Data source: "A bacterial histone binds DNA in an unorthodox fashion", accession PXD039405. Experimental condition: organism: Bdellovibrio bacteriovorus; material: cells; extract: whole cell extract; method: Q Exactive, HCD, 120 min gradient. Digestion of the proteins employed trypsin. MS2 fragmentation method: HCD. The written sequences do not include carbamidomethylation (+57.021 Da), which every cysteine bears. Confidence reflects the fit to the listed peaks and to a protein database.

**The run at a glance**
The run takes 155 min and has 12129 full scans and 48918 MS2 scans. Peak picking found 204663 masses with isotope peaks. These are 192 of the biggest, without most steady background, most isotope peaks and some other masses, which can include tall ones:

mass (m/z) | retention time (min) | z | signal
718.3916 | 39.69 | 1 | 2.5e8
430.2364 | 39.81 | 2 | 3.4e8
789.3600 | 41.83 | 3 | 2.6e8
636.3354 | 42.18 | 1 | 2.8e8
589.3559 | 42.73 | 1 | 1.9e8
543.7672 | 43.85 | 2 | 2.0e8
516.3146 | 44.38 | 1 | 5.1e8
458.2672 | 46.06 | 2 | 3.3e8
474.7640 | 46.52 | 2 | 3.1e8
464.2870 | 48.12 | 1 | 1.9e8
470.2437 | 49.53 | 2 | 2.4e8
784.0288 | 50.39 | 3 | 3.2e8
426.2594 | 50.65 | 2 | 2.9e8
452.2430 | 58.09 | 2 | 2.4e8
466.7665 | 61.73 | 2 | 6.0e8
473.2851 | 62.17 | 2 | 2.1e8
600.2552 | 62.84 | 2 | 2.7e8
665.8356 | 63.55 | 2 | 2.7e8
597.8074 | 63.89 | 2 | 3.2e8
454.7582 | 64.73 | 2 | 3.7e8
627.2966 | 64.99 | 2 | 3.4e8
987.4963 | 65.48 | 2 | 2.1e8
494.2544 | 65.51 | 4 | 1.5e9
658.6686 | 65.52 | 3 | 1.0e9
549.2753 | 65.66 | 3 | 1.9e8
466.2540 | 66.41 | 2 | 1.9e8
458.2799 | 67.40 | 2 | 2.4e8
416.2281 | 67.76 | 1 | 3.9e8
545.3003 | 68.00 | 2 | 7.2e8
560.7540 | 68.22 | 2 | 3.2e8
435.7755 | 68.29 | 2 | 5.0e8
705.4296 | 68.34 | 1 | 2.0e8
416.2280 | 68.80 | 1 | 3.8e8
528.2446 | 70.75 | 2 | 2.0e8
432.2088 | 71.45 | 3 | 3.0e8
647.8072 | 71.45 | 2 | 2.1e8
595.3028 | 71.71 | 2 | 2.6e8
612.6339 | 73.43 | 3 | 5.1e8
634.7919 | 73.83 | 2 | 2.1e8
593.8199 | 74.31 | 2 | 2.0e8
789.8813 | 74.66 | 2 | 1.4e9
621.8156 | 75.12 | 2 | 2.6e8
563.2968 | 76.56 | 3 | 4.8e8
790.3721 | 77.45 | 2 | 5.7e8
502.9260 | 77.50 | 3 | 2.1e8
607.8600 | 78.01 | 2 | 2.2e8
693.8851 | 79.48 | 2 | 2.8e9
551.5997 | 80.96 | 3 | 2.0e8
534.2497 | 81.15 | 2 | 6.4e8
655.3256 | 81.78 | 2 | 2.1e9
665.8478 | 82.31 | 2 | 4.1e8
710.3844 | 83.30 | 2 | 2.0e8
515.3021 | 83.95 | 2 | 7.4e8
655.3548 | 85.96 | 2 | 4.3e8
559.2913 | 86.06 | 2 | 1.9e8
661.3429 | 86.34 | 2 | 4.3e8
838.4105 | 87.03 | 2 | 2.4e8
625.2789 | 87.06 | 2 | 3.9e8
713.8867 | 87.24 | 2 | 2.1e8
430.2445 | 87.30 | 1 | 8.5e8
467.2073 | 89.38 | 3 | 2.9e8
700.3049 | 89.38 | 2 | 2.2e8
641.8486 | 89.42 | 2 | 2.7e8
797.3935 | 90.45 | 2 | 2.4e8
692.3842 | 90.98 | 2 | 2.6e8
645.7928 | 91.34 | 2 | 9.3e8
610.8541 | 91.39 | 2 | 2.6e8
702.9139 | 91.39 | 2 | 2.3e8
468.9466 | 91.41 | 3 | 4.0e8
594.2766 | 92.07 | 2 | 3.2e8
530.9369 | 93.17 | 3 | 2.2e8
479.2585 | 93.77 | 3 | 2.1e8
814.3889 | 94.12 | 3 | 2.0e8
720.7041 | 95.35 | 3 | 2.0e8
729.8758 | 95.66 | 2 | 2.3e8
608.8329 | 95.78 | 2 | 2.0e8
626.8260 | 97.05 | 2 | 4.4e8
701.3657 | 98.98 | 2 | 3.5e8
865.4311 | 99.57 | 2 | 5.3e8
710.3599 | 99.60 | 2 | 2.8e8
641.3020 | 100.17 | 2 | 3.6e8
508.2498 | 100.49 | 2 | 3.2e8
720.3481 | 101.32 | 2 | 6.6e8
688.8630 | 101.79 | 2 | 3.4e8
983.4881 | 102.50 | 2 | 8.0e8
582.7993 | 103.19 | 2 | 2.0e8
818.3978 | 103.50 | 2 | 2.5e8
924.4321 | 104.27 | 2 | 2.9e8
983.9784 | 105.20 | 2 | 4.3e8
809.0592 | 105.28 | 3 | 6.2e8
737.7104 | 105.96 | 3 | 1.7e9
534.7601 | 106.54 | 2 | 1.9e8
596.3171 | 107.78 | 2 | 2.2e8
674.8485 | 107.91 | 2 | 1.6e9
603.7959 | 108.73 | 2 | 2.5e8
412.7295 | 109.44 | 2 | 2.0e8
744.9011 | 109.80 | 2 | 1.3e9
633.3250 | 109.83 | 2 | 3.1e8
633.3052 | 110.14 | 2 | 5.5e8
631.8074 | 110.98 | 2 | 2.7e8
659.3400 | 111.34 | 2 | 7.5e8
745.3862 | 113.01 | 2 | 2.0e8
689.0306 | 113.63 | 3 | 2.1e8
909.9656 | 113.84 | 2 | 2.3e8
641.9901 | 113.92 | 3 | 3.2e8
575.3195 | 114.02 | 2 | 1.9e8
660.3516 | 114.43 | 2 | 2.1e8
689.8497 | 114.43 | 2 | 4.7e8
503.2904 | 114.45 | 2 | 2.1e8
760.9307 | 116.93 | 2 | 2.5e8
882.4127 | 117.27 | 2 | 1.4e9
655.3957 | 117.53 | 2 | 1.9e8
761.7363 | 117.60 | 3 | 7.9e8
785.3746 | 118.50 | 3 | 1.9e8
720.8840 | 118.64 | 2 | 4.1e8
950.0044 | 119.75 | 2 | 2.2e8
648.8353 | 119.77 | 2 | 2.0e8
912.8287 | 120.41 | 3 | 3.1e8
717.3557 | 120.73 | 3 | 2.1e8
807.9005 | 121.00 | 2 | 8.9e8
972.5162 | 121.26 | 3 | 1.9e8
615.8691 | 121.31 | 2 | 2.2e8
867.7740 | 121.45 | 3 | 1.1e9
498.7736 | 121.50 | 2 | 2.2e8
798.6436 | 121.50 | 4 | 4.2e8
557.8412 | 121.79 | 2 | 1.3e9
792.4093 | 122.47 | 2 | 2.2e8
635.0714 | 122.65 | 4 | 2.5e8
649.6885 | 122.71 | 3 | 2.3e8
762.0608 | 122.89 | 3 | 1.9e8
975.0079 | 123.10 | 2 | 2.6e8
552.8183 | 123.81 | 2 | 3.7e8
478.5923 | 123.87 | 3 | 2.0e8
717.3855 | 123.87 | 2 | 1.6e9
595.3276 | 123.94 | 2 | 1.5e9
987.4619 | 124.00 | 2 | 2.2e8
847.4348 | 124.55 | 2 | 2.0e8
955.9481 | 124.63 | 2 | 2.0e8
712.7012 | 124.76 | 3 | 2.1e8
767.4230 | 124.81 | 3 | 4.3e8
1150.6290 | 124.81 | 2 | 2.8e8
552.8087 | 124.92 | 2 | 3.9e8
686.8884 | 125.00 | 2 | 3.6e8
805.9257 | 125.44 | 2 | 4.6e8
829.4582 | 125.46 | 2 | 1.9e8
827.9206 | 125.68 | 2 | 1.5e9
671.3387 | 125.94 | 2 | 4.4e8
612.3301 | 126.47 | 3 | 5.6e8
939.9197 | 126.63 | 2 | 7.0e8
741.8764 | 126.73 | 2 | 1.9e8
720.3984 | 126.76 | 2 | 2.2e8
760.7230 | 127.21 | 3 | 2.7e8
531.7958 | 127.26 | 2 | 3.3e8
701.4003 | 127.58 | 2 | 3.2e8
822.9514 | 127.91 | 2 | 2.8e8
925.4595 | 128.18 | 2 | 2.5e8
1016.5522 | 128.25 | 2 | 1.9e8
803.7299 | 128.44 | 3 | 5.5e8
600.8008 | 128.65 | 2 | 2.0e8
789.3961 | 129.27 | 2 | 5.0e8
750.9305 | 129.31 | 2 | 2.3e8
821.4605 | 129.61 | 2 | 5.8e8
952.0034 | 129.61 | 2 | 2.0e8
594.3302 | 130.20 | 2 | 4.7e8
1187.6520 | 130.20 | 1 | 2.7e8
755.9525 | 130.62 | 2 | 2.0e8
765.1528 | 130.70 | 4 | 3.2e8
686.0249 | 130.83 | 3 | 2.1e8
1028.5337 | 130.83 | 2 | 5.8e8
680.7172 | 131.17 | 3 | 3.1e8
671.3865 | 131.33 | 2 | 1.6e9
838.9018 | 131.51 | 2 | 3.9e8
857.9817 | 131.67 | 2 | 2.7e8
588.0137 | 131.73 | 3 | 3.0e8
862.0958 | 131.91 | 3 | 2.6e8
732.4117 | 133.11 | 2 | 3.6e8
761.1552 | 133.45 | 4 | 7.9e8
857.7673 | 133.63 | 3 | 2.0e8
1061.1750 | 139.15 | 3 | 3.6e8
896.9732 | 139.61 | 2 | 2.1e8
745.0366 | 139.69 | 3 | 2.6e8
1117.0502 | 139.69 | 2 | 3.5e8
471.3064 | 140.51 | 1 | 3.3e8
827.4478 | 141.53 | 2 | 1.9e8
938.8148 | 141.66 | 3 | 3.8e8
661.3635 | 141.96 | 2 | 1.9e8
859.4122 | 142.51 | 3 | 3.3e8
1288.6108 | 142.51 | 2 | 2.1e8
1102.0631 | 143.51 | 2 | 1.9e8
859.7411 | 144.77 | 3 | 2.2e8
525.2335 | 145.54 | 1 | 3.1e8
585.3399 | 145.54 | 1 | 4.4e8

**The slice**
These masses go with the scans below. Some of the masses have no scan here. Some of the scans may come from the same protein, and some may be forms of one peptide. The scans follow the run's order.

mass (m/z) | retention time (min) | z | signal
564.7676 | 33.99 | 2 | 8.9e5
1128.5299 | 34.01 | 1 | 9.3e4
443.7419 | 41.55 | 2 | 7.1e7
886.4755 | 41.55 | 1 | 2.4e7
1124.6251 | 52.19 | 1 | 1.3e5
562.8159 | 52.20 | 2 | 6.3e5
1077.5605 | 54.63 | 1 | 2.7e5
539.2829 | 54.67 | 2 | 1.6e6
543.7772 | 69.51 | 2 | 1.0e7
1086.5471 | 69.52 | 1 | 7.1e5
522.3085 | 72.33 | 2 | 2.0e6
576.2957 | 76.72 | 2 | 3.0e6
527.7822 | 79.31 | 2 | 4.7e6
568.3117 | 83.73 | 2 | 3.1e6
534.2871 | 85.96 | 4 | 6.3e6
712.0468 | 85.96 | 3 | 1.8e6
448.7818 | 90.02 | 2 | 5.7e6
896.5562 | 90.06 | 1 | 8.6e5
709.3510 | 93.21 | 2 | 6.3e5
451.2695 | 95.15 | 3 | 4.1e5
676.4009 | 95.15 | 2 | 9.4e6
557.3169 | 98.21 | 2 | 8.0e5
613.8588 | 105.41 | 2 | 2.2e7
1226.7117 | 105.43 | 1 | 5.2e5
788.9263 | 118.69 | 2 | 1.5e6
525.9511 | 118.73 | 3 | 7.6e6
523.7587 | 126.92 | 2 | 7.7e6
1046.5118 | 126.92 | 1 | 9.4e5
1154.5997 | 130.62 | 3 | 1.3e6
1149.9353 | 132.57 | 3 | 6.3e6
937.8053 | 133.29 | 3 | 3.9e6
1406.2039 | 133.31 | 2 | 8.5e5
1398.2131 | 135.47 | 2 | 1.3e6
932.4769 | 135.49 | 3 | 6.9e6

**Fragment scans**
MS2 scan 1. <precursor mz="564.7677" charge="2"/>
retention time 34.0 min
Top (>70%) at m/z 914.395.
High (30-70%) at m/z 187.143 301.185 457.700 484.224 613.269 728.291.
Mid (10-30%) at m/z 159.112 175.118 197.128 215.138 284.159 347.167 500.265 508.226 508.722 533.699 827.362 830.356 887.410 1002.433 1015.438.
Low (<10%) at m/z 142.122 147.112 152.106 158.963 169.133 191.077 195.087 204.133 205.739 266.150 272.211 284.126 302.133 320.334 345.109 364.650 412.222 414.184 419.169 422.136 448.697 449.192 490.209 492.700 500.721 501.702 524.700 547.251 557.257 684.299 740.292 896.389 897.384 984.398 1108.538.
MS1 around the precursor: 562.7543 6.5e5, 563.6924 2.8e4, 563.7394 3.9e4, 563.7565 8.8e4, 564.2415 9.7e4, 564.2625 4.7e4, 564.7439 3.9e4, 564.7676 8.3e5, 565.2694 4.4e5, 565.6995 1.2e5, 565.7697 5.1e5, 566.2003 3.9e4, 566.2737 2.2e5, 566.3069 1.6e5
Ranking:
  LTSVDEHGDR [0.99]
Ions assigned:
ion	m/z
y8	914.395
y6	728.291
a2	187.143
y4	484.224
y8 2+	457.700
y5	613.269
y7	827.362
y9	1015.438
y9 2+	508.226
y3	347.167
y1	175.118
b2	215.138
b2-H2O	197.128
b3-H2O	284.159
y6 2+	364.650
y7 2+	414.184
y8-H2O 2+	448.697
int HG	195.087
int SVD	302.133
y8-H2O	896.389

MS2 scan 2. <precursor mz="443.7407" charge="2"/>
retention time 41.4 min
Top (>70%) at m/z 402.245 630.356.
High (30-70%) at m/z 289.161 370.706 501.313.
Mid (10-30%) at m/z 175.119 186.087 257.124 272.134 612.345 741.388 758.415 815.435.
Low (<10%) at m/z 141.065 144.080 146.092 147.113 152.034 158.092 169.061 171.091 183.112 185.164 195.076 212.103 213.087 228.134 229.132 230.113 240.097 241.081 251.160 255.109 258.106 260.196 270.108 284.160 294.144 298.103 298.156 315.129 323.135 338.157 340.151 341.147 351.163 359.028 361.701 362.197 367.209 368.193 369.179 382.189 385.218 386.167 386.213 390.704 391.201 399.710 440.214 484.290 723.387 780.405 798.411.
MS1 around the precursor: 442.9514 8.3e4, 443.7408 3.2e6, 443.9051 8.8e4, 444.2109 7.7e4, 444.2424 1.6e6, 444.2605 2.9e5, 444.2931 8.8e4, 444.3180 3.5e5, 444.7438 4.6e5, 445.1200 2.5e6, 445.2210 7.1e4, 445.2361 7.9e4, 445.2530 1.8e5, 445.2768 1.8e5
Ranking:
  AGQEVLNR [0.99]
Ions assigned:
ion	m/z
y5	630.356
y3	402.245
y4	501.313
y2	289.161
y6-H2O 2+	370.706
y1	175.119
int GQ	186.087
y6-NH3	741.388
b3	257.124
y2-NH3	272.134
y7	815.435
y6	758.415
y5-H2O	612.345
y3-NH3	385.218
b4	386.167
int QE	258.106
y7-NH3	798.411
b3-NH3	240.097
int GQE	315.129
a3	229.132
y4-NH3	484.290
y1-NH3	158.092
y7-NH3 2+	399.710
y4 2+	251.160
int LN	228.134
int QE-CO	230.113

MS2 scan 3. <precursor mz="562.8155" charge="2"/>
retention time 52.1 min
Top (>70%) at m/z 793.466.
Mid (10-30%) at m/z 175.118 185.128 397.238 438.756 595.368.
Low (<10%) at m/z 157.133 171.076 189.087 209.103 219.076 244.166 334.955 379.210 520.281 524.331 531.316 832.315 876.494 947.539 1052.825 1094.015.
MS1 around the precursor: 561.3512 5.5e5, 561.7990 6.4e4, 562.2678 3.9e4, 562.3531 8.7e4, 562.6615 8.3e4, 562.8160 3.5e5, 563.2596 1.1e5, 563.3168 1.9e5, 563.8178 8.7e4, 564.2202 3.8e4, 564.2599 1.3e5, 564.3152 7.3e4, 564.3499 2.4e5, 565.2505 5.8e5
Ranking:
  IAM[Oxidation]PTAHLVR [0.99]
Ions assigned:
ion	m/z
y7	793.466
y7 2+	397.238
b2	185.128
y5	595.368
y1	175.118
y4	524.331
y9-CH4SO	947.539
a2	157.133
int AH	209.103

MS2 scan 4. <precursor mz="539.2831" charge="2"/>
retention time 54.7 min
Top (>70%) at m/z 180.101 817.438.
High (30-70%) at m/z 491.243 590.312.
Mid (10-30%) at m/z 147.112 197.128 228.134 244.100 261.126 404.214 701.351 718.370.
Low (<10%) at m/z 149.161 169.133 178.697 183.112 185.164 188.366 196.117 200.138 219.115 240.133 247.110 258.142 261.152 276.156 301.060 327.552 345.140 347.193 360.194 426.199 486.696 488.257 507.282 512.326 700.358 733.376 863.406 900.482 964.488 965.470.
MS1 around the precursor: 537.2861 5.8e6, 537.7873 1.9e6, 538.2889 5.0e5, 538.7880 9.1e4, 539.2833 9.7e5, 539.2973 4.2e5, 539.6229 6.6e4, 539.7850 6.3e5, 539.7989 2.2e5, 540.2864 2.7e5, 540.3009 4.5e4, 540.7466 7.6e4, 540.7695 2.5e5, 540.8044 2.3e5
Ranking:
  LM[Oxidation]VQVSGAEK [0.99]
Ions assigned:
ion	m/z
y8	817.438
y5	491.243
y6	590.312
b2	261.126
y7	718.370
y7-NH3	701.351
y1	147.112
b2-CH4SO	197.128
int VQ	228.134
y4	404.214
precursor-CH4SO 2+	507.282
int M[Oxidation]V-CO	219.115
y7-H2O	700.358
y9-CH4SO	900.482
int SGAE	345.140
int M[Oxidation]V	247.110
y2-H2O	258.142
y2	276.156
b4	488.257
y3	347.193
b3	360.194
int VQ-CO	200.138

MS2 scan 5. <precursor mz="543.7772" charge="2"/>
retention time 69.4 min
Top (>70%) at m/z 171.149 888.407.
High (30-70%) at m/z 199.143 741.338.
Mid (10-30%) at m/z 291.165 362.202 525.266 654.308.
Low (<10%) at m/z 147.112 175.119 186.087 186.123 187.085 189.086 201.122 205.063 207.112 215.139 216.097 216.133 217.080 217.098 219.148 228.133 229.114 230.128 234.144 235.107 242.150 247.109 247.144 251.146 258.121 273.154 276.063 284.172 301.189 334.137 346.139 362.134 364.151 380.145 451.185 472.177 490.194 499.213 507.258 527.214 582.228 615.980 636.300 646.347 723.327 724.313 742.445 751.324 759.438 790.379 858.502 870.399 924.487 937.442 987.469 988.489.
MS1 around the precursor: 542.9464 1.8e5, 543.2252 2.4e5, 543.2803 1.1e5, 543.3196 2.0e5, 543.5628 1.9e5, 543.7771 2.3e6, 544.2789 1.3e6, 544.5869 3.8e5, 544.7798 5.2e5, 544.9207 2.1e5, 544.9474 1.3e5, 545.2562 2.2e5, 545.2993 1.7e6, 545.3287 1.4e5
Ranking:
  VVFSEYAGSK [0.99]
Ions assigned:
ion	m/z
y8	888.407
a2	171.149
y7	741.338
b2	199.143
y4	362.202
y5	525.266
y3	291.165
y6	654.308
y9	987.469
y8-H2O	870.399
int FS-CO	207.112
int FSE-H2O	346.139
y1	147.112
int SEY	380.145
y2	234.144
int FS	235.107
int FSE	364.151
int VF-CO	219.148
int SE	217.080
int FSEY	527.214
int FS-H2O	217.098
y5-H2O	507.258
int AGS	216.097
y6-H2O	636.300
y7-H2O	723.327
y3-H2O	273.154
y2-H2O	216.133
int SEY-H2O	362.134
y7-NH3	724.313
int VF	247.144
int SE-CO	189.086

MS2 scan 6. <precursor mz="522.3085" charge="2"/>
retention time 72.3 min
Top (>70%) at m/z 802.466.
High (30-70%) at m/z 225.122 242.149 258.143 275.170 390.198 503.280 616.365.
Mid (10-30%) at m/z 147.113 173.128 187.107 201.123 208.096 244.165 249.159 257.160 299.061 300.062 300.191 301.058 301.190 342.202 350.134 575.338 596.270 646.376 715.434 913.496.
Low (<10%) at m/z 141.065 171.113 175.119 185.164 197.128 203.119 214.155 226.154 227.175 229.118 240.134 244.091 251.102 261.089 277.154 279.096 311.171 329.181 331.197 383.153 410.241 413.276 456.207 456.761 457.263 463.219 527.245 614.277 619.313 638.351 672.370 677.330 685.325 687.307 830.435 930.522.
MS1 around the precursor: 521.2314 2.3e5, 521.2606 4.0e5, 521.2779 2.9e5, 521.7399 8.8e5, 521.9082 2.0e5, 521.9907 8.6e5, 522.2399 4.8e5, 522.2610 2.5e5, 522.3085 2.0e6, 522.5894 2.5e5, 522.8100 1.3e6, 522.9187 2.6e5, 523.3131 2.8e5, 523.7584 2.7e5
Ranking:
  IQSVLLDQK [0.99]
Ions assigned:
ion	m/z
y7	802.466
y2	275.170
y2-NH3	258.143
y5	616.365
b2	242.149
y3	390.198
y4	503.280
b2-NH3	225.122
int SVL	300.191
int SV	187.107
y1	147.113
y8-NH3	913.496
int LD-CO	201.123
y2-H2O	257.160
int LLD	342.202
y6	715.434
a3	301.190
b3	329.181
y8-H2O 2+ isotope	457.263
b4-H2O	410.241
a2	214.155
y8	930.522
b3-H2O	311.171
y8-H2O 2+	456.761
int LD	229.118
int LL	227.175
int SVLL	413.276
int DQ	244.091

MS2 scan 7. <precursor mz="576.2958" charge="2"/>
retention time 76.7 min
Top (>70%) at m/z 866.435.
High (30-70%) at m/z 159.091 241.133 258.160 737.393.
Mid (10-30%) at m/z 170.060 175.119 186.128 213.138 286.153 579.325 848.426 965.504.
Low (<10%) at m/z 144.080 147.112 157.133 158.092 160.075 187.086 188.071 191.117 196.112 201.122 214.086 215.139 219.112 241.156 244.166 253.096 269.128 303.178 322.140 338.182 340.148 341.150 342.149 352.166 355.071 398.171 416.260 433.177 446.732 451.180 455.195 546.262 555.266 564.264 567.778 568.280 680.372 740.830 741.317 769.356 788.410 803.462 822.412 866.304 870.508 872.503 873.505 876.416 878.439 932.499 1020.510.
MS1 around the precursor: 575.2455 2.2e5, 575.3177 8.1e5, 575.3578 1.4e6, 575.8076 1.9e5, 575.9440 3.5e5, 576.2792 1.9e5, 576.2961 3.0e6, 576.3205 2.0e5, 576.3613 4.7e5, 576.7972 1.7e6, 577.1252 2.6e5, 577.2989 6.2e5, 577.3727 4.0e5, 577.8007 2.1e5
Ranking:
  WVEGTYIQR [0.99]
Ions assigned:
ion	m/z
y7	866.435
a2	258.160
y6	737.393
imm W	159.091
y8	965.504
y7-H2O	848.426
b2	286.153
y4	579.325
y1	175.119
y3	416.260
y5	680.372
y2	303.178
precursor-NH3 2+ isotope	568.280
int EGTY	451.180
int GTY	322.140
precursor-NH3 2+	567.778
y1-NH3	158.092

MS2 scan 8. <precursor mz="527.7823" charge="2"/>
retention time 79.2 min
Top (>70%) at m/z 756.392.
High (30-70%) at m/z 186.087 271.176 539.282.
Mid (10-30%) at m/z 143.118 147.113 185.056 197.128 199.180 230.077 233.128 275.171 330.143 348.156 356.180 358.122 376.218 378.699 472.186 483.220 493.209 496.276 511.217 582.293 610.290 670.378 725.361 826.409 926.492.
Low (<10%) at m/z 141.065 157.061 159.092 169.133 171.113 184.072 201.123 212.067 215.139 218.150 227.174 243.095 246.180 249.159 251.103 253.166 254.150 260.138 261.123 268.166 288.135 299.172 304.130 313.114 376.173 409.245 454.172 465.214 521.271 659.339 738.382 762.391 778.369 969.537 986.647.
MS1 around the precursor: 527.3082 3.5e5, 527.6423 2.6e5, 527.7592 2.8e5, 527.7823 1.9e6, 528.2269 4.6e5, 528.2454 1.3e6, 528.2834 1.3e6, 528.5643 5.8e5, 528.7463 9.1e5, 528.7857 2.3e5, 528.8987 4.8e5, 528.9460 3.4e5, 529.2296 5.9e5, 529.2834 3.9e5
Ranking:
  GAGLPYSYVK [0.99]
Ions assigned:
ion	m/z
y6	756.392
a4	271.176
b3	186.087
y4	496.276
y1	147.113
int PYSY	511.217
int PYS	348.156
y6 2+	378.699
int PYSYV	610.290
y8	926.492
int PYS-H2O	330.143
y5	659.339
y3	409.245
y2	246.180
y6-H2O	738.382
b4	299.172
int GLP	268.166
Likely co-fragmented peptide: DNTWYTGAK (2+, m/z 528.24): y2 218.150, b2 230.077, y3 275.171, y4 376.218, y5 539.282, y6 725.361, y7 826.409

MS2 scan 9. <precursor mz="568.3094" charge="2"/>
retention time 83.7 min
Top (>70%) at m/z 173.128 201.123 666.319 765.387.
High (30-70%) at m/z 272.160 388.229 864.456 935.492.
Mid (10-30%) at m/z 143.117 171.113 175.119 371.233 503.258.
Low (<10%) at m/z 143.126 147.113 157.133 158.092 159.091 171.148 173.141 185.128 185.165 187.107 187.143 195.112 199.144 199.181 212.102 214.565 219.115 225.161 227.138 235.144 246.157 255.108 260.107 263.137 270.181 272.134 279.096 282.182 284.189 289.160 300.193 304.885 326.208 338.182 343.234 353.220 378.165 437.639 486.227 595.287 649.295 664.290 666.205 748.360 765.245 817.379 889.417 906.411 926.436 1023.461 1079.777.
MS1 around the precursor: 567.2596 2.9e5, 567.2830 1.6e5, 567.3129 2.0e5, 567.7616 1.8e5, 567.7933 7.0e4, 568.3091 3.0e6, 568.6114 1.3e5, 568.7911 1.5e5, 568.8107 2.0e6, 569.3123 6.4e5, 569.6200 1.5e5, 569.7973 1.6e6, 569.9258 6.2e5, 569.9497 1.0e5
Ranking:
  SLAVVYDVNR [0.99]
Ions assigned:
ion	m/z
y6	765.387
a2	173.128
b2	201.123
y5	666.319
b3	272.160
y8	935.492
y7	864.456
y3	388.229
y4	503.258
int AV	171.113
y1	175.119
int AV-CO	143.117
int VYD	378.165
y2-NH3	272.134
y5-NH3	649.295
int VV-CO	171.148
int LA	185.128
y2	289.160
int VY-CO	235.144
int AVV	270.181
int YD	279.096
int LA-CO	157.133
y4-NH3	486.227
y6-NH3	748.360
b4-H2O	353.220
int VV	199.144
y1-NH3	158.092
int VY	263.137

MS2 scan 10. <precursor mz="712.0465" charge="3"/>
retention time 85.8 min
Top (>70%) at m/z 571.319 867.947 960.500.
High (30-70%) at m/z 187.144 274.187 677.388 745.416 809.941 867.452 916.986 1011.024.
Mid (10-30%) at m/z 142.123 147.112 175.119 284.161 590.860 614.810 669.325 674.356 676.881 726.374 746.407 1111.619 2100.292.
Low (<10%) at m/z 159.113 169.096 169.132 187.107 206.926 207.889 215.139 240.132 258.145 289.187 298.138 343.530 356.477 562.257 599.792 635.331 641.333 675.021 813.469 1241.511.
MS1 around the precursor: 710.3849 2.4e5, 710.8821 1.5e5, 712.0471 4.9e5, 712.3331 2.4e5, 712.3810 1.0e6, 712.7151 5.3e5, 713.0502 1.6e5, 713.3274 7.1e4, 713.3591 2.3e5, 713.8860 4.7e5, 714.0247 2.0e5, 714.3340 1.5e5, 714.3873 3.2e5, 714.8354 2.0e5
Relative to scan 1, this peptide measures about 1005.60 Da heavier. The peaks in common include that scan's b2 and y1. Shifted by that mass, divided by the ion's charge: scan 1's y6 2+ to 867.452 (y15 2+ here), y7 2+ to 916.986 (y16 2+ here), y8 2+ to 960.500 (y17 2+ here), y9 2+ to 1011.024 (y18 2+ here).
Ranking:
  LTSVDEHGDRLNIIPAEVR [0.99]
Ions assigned:
ion	m/z
y17 2+	960.500
y5	571.319
y15 2+ isotope	867.947
y2	274.187
y15 2+	867.452
y14 2+	809.941
y13 2+	745.416
y18 2+	1011.024
y16 2+	916.986
a2	187.144
y12 2+ isotope	677.388
b12 2+	669.325
y12 2+	676.881
y18 3+	674.356
b3-H2O	284.161
y10 2+	590.860
y1	175.119
int PAE	298.138
b2	215.139
int SV-CO	159.113
int SV	187.107
int PA	169.096

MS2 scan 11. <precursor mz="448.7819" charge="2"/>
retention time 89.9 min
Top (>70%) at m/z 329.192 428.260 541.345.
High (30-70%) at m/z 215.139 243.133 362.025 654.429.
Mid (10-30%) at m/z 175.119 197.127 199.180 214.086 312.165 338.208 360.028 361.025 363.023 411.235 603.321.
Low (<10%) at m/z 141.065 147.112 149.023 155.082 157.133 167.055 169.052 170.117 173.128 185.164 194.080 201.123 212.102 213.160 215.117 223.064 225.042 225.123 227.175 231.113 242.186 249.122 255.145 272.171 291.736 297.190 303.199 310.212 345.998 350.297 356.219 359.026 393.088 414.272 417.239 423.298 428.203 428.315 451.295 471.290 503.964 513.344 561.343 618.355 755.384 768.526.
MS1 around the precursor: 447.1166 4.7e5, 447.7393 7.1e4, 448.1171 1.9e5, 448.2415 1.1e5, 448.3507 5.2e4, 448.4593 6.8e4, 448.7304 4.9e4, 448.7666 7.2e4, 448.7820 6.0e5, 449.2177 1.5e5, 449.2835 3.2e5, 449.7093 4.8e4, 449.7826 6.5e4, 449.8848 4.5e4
Ranking:
  ELILVGPR [0.99]
Ions assigned:
ion	m/z
y5	541.345
y4	428.260
y3	329.192
a2	215.139
y6	654.429
b2	243.133
y3-NH3	312.165
b3-H2O	338.208
y1	175.119
int LI-CO	199.180
y4-NH3	411.235
b3	356.219
int LI	227.175
b2-H2O	225.123
y2-NH3	255.145
y2	272.171
int LV-CO	185.164
b4-H2O	451.295
int LV	213.160
int GP	155.082

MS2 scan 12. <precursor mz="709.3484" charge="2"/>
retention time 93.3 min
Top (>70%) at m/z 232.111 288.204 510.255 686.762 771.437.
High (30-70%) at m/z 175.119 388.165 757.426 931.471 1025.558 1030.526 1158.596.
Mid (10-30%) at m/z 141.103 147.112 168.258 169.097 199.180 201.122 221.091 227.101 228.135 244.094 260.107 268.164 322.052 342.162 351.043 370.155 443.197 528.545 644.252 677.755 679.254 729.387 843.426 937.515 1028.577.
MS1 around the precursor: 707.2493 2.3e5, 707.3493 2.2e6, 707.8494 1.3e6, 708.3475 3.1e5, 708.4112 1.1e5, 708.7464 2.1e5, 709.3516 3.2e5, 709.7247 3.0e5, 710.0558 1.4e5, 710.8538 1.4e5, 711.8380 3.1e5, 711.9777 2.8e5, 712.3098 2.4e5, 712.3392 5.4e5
Ranking:
  CVQVCPTGIDIR [0.99]
Ions assigned:
ion	m/z
y2	288.204
y7	771.437
a2	232.111
y9	1030.526
y8	931.471
y1	175.119
b3	388.165
y10	1158.596
b2	260.107
b3-H2O	370.155

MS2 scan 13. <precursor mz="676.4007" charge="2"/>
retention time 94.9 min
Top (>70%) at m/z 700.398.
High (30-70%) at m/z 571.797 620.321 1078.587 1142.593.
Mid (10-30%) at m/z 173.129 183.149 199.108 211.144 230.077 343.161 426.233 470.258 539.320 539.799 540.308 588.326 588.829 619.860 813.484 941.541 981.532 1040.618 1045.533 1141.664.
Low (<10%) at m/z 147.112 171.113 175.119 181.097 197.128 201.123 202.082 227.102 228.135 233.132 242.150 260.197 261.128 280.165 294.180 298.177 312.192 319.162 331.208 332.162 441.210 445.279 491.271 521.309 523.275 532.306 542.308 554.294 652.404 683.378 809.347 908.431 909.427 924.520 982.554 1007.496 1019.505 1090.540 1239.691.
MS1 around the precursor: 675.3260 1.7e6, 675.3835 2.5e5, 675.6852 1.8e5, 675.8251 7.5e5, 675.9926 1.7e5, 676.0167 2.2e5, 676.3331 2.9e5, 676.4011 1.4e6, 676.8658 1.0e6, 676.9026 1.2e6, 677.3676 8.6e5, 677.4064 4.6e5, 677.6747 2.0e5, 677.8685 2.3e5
Ranking:
  IPTVQIPASGQLK [0.99]
Ions assigned:
ion	m/z
y7	700.398
int PTVQ	426.233
a2	183.149
b5	539.320
y8	813.484
b2	211.144
y11	1141.664
y9	941.541
y10	1040.618
y12 2+	619.860
y9-NH3	924.520
int PTV-H2O	280.165
int PTV	298.177
y1	147.112
b3	312.192
int PASGQ	441.210
y7-NH3	683.378
b5-H2O	521.309
b3-H2O	294.180
b6	652.404
int PASGQL	554.294
y4	445.279
y2	260.197
y5	532.306

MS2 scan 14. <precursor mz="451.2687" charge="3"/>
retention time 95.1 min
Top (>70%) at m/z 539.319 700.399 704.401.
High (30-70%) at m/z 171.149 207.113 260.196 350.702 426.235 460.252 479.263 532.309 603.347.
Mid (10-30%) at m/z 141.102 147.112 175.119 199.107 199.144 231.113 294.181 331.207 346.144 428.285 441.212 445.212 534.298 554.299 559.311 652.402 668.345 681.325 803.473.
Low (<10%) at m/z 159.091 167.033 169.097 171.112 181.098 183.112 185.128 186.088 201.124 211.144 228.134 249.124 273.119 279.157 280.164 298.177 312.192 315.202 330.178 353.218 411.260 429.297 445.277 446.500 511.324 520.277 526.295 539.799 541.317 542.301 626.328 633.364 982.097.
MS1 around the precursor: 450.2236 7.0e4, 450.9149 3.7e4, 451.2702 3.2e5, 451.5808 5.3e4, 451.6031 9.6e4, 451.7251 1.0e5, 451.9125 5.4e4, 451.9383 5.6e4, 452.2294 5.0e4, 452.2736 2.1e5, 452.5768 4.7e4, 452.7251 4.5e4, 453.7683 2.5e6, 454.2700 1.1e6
The same neutral mass as scan 13, at another charge and at about the same time. Recurring here: scan 13's b3, b5, b6, y1, y2, y4, y5 and y7.
Ranking:
  IPTVQIPASGQLK [0.99]
Ions assigned:
ion	m/z
y7	700.399
b5	539.319
y5	532.309
y6	603.347
int PTVQ	426.235
y7 2+	350.702
y2	260.196
b3-H2O	294.181
y1	147.112
int PASGQ	441.212
b8-NH3	803.473
b6	652.402
int PTV-H2O	280.164
int PTV	298.177
y4	445.277
b3	312.192
a5	511.324
b4	411.260
int SGQ	273.119
b2	211.144

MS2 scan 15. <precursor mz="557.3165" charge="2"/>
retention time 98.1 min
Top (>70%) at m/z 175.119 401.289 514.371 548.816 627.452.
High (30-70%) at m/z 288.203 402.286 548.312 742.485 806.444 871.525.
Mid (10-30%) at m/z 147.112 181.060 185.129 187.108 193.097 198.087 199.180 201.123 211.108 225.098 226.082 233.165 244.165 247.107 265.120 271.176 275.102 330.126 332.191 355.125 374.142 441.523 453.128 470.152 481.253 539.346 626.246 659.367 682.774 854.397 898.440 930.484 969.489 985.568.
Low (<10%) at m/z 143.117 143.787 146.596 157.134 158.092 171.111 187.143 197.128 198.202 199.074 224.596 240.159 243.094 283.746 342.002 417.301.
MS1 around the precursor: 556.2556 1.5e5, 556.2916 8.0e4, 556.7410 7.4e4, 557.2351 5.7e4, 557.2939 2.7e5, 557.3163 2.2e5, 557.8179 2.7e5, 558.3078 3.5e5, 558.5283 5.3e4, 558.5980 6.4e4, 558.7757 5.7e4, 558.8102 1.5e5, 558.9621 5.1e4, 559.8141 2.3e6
Ranking:
  QNEDLIILR [0.99]
Ions assigned:
ion	m/z
y3	401.289
y1	175.119
y4	514.371
y5	627.452
precursor-H2O 2+	548.312
y6	742.485
y2	288.203
y7	871.525
b4-NH3	470.152
b2-NH3	226.082
b3-NH3	355.125
b2-H2O	225.098
y8	985.568
y2-NH3	271.176
y1-NH3	158.092

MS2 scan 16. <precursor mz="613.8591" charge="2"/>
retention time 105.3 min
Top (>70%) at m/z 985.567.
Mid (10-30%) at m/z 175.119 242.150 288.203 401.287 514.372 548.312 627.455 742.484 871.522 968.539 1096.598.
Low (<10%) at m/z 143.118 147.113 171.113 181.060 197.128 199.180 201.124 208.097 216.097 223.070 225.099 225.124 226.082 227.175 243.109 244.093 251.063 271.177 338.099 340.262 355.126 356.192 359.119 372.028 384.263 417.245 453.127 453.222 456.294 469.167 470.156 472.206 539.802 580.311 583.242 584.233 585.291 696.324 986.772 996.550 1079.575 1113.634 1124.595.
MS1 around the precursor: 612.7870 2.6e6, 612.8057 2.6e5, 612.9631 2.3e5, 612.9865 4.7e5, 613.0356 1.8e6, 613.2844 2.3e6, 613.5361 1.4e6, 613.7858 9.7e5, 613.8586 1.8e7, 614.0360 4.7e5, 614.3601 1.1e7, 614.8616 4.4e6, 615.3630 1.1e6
Against scan 15, the neutral mass is about 113.09 Da heavier. The peaks in common include scan 15's y1, y2, y3, y4, y5, y6, y7 and y8.
Ranking:
  IQNEDLIILR [0.99]
Ions assigned:
ion	m/z
y8	985.567
y5	627.455
y6	742.484
y9-NH3	1096.598
b2	242.150
y3	401.287
y4	514.372
y9-H2O 2+	548.312
y7	871.522
y1	175.119
y2	288.203
y8-NH3	968.539
b2-NH3	225.124
int NEDL	472.206
y9	1113.634
int NE-H2O	226.082
int NED	359.119
b5-NH3	583.242
int NE	244.093
b3	356.192
int NE-CO	216.097
y2-NH3	271.177
int LI-CO	199.180
int QN	243.109
b6-NH3	696.324
int LI	227.175
y3-NH3	384.263
int LII	340.262

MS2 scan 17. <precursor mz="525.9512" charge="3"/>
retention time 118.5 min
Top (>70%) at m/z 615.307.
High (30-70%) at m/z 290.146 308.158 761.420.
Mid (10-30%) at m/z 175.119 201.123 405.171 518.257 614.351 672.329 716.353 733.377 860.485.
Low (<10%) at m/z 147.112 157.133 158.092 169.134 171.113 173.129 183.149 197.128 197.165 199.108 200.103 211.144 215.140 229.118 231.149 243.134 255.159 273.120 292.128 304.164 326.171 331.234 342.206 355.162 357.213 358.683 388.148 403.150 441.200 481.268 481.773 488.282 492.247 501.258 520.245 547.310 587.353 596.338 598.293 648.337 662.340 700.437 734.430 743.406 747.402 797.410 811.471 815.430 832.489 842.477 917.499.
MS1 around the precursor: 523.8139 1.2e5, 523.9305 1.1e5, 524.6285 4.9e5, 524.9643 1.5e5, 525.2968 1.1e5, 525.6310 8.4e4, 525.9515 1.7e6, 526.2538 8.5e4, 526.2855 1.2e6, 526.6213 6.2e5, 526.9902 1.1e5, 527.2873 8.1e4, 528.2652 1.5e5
Ranking:
  KLDLSGFVTPLDDR [0.99]
Ions assigned:
ion	m/z
y5	615.307
y2	290.146
y5 2+	308.158
b7	761.420
y4	518.257
y1	175.119
y6	716.353
b8	860.485
y3	405.171
b6	614.351
int LS	201.123
int PL-CO	183.149
a8	832.489
y6 2+	358.683
b7-H2O	743.406
b3	357.213
int LD	229.118
y7	815.430
int PLD	326.171
int SGF	292.128
y1-NH3	158.092
int PLDD	441.200
b9 2+	481.268
int PL	211.144
y3-NH3	388.148
int TP	199.108
b6-H2O	596.338
b8-H2O	842.477
y2-NH3	273.120
int GFV	304.164
y7-H2O	797.410
int TP-CO	171.113
int LS-CO	173.129
y9-H2O 2+	501.258
Likely co-fragmented peptide: GTFGVAQAIADSEAIK (3+, m/z 526.61): y1 147.112, y3 331.234, y5 547.310, y6 662.340, y7 733.377, y9 917.499

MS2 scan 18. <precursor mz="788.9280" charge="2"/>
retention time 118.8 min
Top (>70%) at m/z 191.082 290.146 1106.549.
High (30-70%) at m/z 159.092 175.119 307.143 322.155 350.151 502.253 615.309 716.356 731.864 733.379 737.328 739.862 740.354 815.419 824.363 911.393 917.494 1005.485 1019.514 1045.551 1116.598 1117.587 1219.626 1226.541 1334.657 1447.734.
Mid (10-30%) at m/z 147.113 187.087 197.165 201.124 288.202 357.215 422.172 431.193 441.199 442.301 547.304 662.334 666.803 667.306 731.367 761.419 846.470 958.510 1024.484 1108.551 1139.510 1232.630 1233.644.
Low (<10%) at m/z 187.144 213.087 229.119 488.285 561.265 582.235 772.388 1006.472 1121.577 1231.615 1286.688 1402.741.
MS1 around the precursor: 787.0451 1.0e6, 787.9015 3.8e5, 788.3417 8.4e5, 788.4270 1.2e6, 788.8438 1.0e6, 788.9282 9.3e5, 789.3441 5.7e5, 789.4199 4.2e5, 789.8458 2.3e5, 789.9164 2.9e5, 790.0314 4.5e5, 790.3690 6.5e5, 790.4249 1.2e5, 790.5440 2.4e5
Ranking:
  KLDLSGFVTPLDDR as its M+1 isotope [0.99]
Ions assigned:
ion	m/z
y10	1106.549
y2	290.146
y9	1019.514
y12	1334.657
y5	615.309
y1	175.119
y7	815.419
y13	1447.734
y11	1219.626
y6	716.356
b3	357.215
int PLDD	441.199
b7	761.419
b12	1286.688

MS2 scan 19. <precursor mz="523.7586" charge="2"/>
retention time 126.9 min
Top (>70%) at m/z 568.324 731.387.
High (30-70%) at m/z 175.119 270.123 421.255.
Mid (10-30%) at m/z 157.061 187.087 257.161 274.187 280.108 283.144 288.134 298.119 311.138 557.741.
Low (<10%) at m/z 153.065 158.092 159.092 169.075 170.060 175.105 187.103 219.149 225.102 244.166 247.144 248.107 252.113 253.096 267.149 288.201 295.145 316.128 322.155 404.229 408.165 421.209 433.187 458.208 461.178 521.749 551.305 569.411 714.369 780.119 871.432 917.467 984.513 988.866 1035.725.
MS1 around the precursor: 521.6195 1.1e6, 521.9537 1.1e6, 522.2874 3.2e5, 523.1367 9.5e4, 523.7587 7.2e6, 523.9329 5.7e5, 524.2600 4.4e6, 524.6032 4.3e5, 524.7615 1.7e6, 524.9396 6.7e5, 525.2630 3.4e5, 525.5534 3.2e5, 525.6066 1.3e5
Ranking:
  EWYFFVR [0.99]
Ions assigned:
ion	m/z
y4	568.324
y5	731.387
y3	421.255
y1	175.119
a2	288.134
b2-H2O	298.119
y2	274.187
int YF-CO	283.144
int YF	311.138
y2-NH3	257.161
y3-NH3	404.229
b3-H2O	461.178
int FV-CO	219.149
imm W	159.092
b2	316.128
int FF	295.145
int FV	247.144
int FF-CO	267.149
y1-NH3	158.092
int YFF	458.208
y6	917.467

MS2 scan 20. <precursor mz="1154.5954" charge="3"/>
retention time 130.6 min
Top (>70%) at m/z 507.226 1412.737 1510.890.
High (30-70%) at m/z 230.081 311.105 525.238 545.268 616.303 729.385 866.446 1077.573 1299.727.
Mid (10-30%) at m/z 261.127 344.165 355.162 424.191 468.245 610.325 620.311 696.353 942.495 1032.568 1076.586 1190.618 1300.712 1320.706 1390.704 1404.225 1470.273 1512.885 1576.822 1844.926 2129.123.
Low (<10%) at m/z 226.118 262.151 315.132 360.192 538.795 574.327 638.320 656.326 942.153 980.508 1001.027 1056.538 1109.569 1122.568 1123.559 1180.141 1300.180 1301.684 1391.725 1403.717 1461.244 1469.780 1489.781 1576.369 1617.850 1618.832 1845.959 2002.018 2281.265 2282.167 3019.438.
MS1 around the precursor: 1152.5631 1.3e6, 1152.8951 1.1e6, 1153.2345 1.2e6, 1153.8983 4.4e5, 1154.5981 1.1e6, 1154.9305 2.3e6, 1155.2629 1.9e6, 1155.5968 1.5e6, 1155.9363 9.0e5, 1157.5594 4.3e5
Ranking:
  YM[Oxidation]LTLPQELLDQGVQVQVAENPIHLAPGESR [0.99]
Ions assigned:
ion	m/z
y26 2+	1412.737
b4-H2O	507.226
y5	545.268
y6	616.303
b2	311.105
y8	866.446
b4	525.238
y7	729.385
y13	1390.704
y10	1076.586
b3	424.191
int LPQE	468.245
b5-H2O	620.311
y11	1190.618
int PQE	355.162
y26-NH3 2+	1404.225
int PQELLD	696.353
b16	1844.926
y20	2129.123
a5	610.325
int M[Oxidation]L	261.127
y2	262.151
int PQ	226.118
y19 2+	1001.027
y14	1489.781
b3-CH4SO	360.192
b5-CH4SO	574.327
y24 2+	1300.180
y26-H2O 2+	1403.717
y21 2+	1122.568
y20-NH3 2+	1056.538
b5	638.320
y10 2+	538.795
int AEN	315.132

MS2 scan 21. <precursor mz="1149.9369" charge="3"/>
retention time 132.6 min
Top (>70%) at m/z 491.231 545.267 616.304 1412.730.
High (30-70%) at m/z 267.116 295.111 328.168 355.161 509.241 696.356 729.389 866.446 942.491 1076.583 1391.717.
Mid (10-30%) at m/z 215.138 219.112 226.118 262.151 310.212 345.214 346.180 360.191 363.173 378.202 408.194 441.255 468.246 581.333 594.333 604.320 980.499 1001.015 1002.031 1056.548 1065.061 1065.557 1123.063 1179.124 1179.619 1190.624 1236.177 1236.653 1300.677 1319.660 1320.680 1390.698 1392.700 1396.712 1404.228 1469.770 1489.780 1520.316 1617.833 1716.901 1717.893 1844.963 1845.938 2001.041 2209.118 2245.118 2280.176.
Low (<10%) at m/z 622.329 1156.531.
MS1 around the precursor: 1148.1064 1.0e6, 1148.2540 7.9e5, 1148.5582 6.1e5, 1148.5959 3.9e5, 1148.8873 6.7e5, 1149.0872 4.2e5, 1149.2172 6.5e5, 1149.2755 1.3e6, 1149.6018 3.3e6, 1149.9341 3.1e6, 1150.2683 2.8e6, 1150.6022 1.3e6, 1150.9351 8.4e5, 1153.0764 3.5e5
Ranking:
  YMLTLPQELLDQGVQVQVAENPIHLAPGESR as its M+2 isotope [0.90]
  YMLTLPQELLDQ[Deamidated]GVQVQVAENPIHLAPGESR as its M+1 isotope [0.10]
Ions assigned for the first candidate:
ion	m/z
y26 2+	1412.730
y5	545.267
y6	616.304
b4-H2O	491.231
b2	295.111
y8	866.446
a2	267.116
y10	1076.583
int PQELLD	696.356
y7	729.389
int PQE	355.161
b4	509.241
int MLT-H2O	328.168
int LPQE	468.246
y13	1390.698
y11	1190.624
y2	262.151
y22 2+ isotope	1179.619
b3	408.194
y12	1319.660
y17	1844.963
int PQ	226.118
b5-H2O	604.320
int LT	215.138
y14	1489.780
y15	1617.833
y26-NH3 2+	1404.228
y20 2+ isotope	1065.557
y16 isotope	1717.893
y16	1716.901
y20-NH3 2+	1056.548
y22 2+	1179.124
a5	594.333
y19	2001.041
int MLT	346.180
y20 2+	1065.061
b5	622.329

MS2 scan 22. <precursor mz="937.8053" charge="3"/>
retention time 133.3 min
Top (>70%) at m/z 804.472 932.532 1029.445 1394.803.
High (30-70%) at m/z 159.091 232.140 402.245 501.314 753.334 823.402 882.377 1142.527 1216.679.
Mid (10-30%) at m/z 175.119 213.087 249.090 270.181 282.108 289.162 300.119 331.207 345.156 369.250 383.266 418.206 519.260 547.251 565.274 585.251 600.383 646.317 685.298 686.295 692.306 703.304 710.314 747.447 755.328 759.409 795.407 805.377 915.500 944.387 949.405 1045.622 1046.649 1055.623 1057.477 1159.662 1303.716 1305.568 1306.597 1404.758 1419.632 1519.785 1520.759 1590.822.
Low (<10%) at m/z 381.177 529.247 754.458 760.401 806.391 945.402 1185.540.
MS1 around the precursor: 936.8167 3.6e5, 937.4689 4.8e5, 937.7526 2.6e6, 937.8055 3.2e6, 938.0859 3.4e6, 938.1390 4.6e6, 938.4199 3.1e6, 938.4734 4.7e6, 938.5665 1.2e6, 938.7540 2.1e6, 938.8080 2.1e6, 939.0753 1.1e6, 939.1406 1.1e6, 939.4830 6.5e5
Ranking:
  M[Oxidation]TAGGLYIPDSVADTSGNLQGFVVAVGR [0.99]
Ions assigned:
ion	m/z
y8	804.472
y9	932.532
y2	232.140
y4	402.245
b8	823.402
y5	501.314
y12	1216.679
int PDSVAD	585.251
y13	1303.716
int VVA	270.181
b7	710.314
y10	1045.622
y6	600.383
y3	331.207
b2	249.090
b7-H2O	692.306
y1	175.119
y16	1590.822
y11	1159.662
int PDS	300.119
y15	1519.785
y7	747.447
y14	1404.758
b6	547.251
int VVAV	369.250
b7-CH4SO	646.317
y9-NH3	915.500
int PD	213.087
a8	795.407
int PDS-H2O	282.108
a6	519.260
b6-H2O	529.247
y15 2+	760.401
Likely co-fragmented peptide: TGWTSSTPALENM[Oxidation]NYLFEGMFENR (3+, m/z 937.75): y2 289.162, b3 345.156, y3 418.206, y4 565.274, y6 753.334, y7 882.377, y8 1029.445, y9 1142.527, y11 1419.632

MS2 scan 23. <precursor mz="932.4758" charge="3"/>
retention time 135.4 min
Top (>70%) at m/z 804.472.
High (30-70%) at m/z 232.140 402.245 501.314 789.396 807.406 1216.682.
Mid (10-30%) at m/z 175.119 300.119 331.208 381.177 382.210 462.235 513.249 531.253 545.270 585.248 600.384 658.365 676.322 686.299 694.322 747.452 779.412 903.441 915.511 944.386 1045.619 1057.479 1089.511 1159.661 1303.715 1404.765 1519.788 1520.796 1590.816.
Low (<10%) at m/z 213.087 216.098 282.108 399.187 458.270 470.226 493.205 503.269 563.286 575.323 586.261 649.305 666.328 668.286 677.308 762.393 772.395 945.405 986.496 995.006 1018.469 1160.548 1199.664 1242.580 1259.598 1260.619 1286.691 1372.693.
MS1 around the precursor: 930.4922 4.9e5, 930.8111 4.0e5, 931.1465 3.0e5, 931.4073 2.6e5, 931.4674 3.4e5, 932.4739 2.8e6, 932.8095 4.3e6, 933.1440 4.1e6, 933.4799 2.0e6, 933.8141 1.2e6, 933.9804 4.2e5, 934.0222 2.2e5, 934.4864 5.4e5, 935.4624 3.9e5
Relative to scan 22, this peptide measures about 15.99 Da lighter. The peaks in common include scan 22's y8, y10, y11, y12, y13, y14, y15 and y16. Moved by the same mass: scan 22's b6 to 531.253, b7 to 694.322, b8 to 807.406.
Ranking:
  MTAGGLYIPDSVADTSGNLQGFVVAVGR [0.99]
Ions assigned:
ion	m/z
y8	804.472
y2	232.140
y4	402.245
y5	501.314
y12	1216.682
b8	807.406
b8-H2O	789.396
y6	600.384
b7	694.322
b7-H2O	676.322
y13	1303.715
y10	1045.619
int PDSVAD	585.248
y3	331.208
y7	747.452
y16	1590.816
y11	1159.661
b6-H2O	513.249
y14	1404.765
y15 isotope	1520.796
int PDS	300.119
y15	1519.788
y1	175.119
y9-NH3	915.511
a8	779.412
b6	531.253
a7	666.328
y20 2+	995.006
int PDS-H2O	282.108
int PD	213.087
y20-NH3 2+	986.496
int PDSV	399.187
int PDSVA	470.226
y13-NH3	1286.691
y12-NH3	1199.664

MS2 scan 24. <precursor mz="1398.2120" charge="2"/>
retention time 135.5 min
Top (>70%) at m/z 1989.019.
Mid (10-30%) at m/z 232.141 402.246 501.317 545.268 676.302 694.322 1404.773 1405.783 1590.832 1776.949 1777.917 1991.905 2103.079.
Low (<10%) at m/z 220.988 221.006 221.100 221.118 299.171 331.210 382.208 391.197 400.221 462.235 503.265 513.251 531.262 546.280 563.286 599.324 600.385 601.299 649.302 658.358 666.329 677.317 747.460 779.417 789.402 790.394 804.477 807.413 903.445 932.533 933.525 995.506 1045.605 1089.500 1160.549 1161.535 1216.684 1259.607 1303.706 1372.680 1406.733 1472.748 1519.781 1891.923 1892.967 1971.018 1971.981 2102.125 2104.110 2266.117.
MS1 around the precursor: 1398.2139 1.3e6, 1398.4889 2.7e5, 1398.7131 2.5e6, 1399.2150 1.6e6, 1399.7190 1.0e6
Same neutral mass as scan 23, at another charge and at about the same time. Recurring here: that scan's y7, y8, y10, y12, y13, y14, y15 and y16.
Ranking:
  MTAGGLYIPDSVADTSGNLQGFVVAVGR [0.99]
Ions assigned:
ion	m/z
y20	1989.019
y16	1590.832
y2	232.141
b7-H2O	676.302
y14 isotope	1405.783
b7	694.322
y4	402.246
y14	1404.773
y18	1776.949
y5	501.317
b20	1991.905
y21	2102.125
y13	1303.706
y15	1519.781
y19	1891.923
y8	804.477
y12	1216.684
a7	666.329
b6-H2O	513.251
b8-H2O	789.402
y20-NH3	1971.981
y9	932.533
y6	600.385
b6	531.262
b8	807.413
a8	779.417
y10	1045.605
a6	503.265
int LQG	299.171
y20-H2O	1971.018
int GGLY	391.197
y7	747.460
y3	331.210

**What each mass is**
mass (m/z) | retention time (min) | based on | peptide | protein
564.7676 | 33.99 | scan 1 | LTSVDEHGDR | Iron-sulfur cluster-binding protein (Q6MK02)
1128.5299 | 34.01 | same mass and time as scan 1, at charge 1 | LTSVDEHGDR | Iron-sulfur cluster-binding protein (Q6MK02)
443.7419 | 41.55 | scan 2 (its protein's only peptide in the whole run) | AGQEVLNR | rpmH (rests on one peptide)
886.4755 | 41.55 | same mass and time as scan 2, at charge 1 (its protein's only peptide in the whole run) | AGQEVLNR | rpmH (rests on one peptide)
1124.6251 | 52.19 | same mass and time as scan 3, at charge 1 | IAM[Oxidation]PTAHLVR | groES
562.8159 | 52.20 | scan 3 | IAM[Oxidation]PTAHLVR | groES
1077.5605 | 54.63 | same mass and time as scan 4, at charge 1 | LM[Oxidation]VQVSGAEK | groES
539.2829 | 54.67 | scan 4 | LM[Oxidation]VQVSGAEK | groES
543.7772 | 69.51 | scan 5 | VVFSEYAGSK | groES
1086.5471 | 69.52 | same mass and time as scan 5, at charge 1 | VVFSEYAGSK | groES
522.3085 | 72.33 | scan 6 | IQSVLLDQK | Iron-sulfur cluster-binding protein (Q6MK02)
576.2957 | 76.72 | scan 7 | WVEGTYIQR | Iron-sulfur cluster-binding protein (Q6MK02)
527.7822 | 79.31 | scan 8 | GAGLPYSYVK | Iron-sulfur cluster-binding protein (Q6MK02)
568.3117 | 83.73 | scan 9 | SLAVVYDVNR | Iron-sulfur cluster-binding protein (Q6MK02)
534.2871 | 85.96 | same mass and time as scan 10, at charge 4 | LTSVDEHGDRLNIIPAEVR | Iron-sulfur cluster-binding protein (Q6MK02)
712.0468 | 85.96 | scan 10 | LTSVDEHGDRLNIIPAEVR | Iron-sulfur cluster-binding protein (Q6MK02)
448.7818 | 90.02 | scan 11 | ELILVGPR | Iron-sulfur cluster-binding protein (Q6MK02)
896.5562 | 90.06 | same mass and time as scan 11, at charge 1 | ELILVGPR | Iron-sulfur cluster-binding protein (Q6MK02)
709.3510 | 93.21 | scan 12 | CVQVCPTGIDIR | Iron-sulfur cluster-binding protein (Q6MK02)
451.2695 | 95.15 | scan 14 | IPTVQIPASGQLK | Iron-sulfur cluster-binding protein (Q6MK02)
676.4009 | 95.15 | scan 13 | IPTVQIPASGQLK | Iron-sulfur cluster-binding protein (Q6MK02)
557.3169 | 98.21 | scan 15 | QNEDLIILR | groES
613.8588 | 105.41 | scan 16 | IQNEDLIILR | groES
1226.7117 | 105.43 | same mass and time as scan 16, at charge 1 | IQNEDLIILR | groES
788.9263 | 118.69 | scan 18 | KLDLSGFVTPLDDR as its M+1 isotope | groES
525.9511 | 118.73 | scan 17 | KLDLSGFVTPLDDR | groES
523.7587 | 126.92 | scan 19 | EWYFFVR | Iron-sulfur cluster-binding protein (Q6MK02)
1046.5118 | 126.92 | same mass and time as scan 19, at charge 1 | EWYFFVR | Iron-sulfur cluster-binding protein (Q6MK02)
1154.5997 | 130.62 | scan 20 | YM[Oxidation]LTLPQELLDQGVQVQVAENPIHLAPGESR | Iron-sulfur cluster-binding protein (Q6MK02)
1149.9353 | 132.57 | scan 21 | YMLTLPQELLDQGVQVQVAENPIHLAPGESR as its M+2 isotope | Iron-sulfur cluster-binding protein (Q6MK02)
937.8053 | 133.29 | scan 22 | M[Oxidation]TAGGLYIPDSVADTSGNLQGFVVAVGR | groES
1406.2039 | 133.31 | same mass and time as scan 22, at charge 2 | M[Oxidation]TAGGLYIPDSVADTSGNLQGFVVAVGR | groES
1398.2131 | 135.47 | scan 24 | MTAGGLYIPDSVADTSGNLQGFVVAVGR | groES
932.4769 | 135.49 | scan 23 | MTAGGLYIPDSVADTSGNLQGFVVAVGR | groES

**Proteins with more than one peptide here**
- Scans 1, 6, 7, 8, 9, 10, 11, 12, 13, 14, 19, 20 and 21: 11 peptides of Iron-sulfur cluster-binding protein (Bd2614, Q6MK02). These scans cover residues 9-27, 126-134, 224-242, 265-276, 355-364, 390-440 and 459-466 of its 468 residues.
- Scans 3, 4, 5, 15, 16, 17, 18, 22, 23 and 24: 7 peptides of Co-chaperonin GroES (groES, Q6MI28). These scans cover residues 106-115, 122-173, 193-202 and 205-214 of its 224 residues.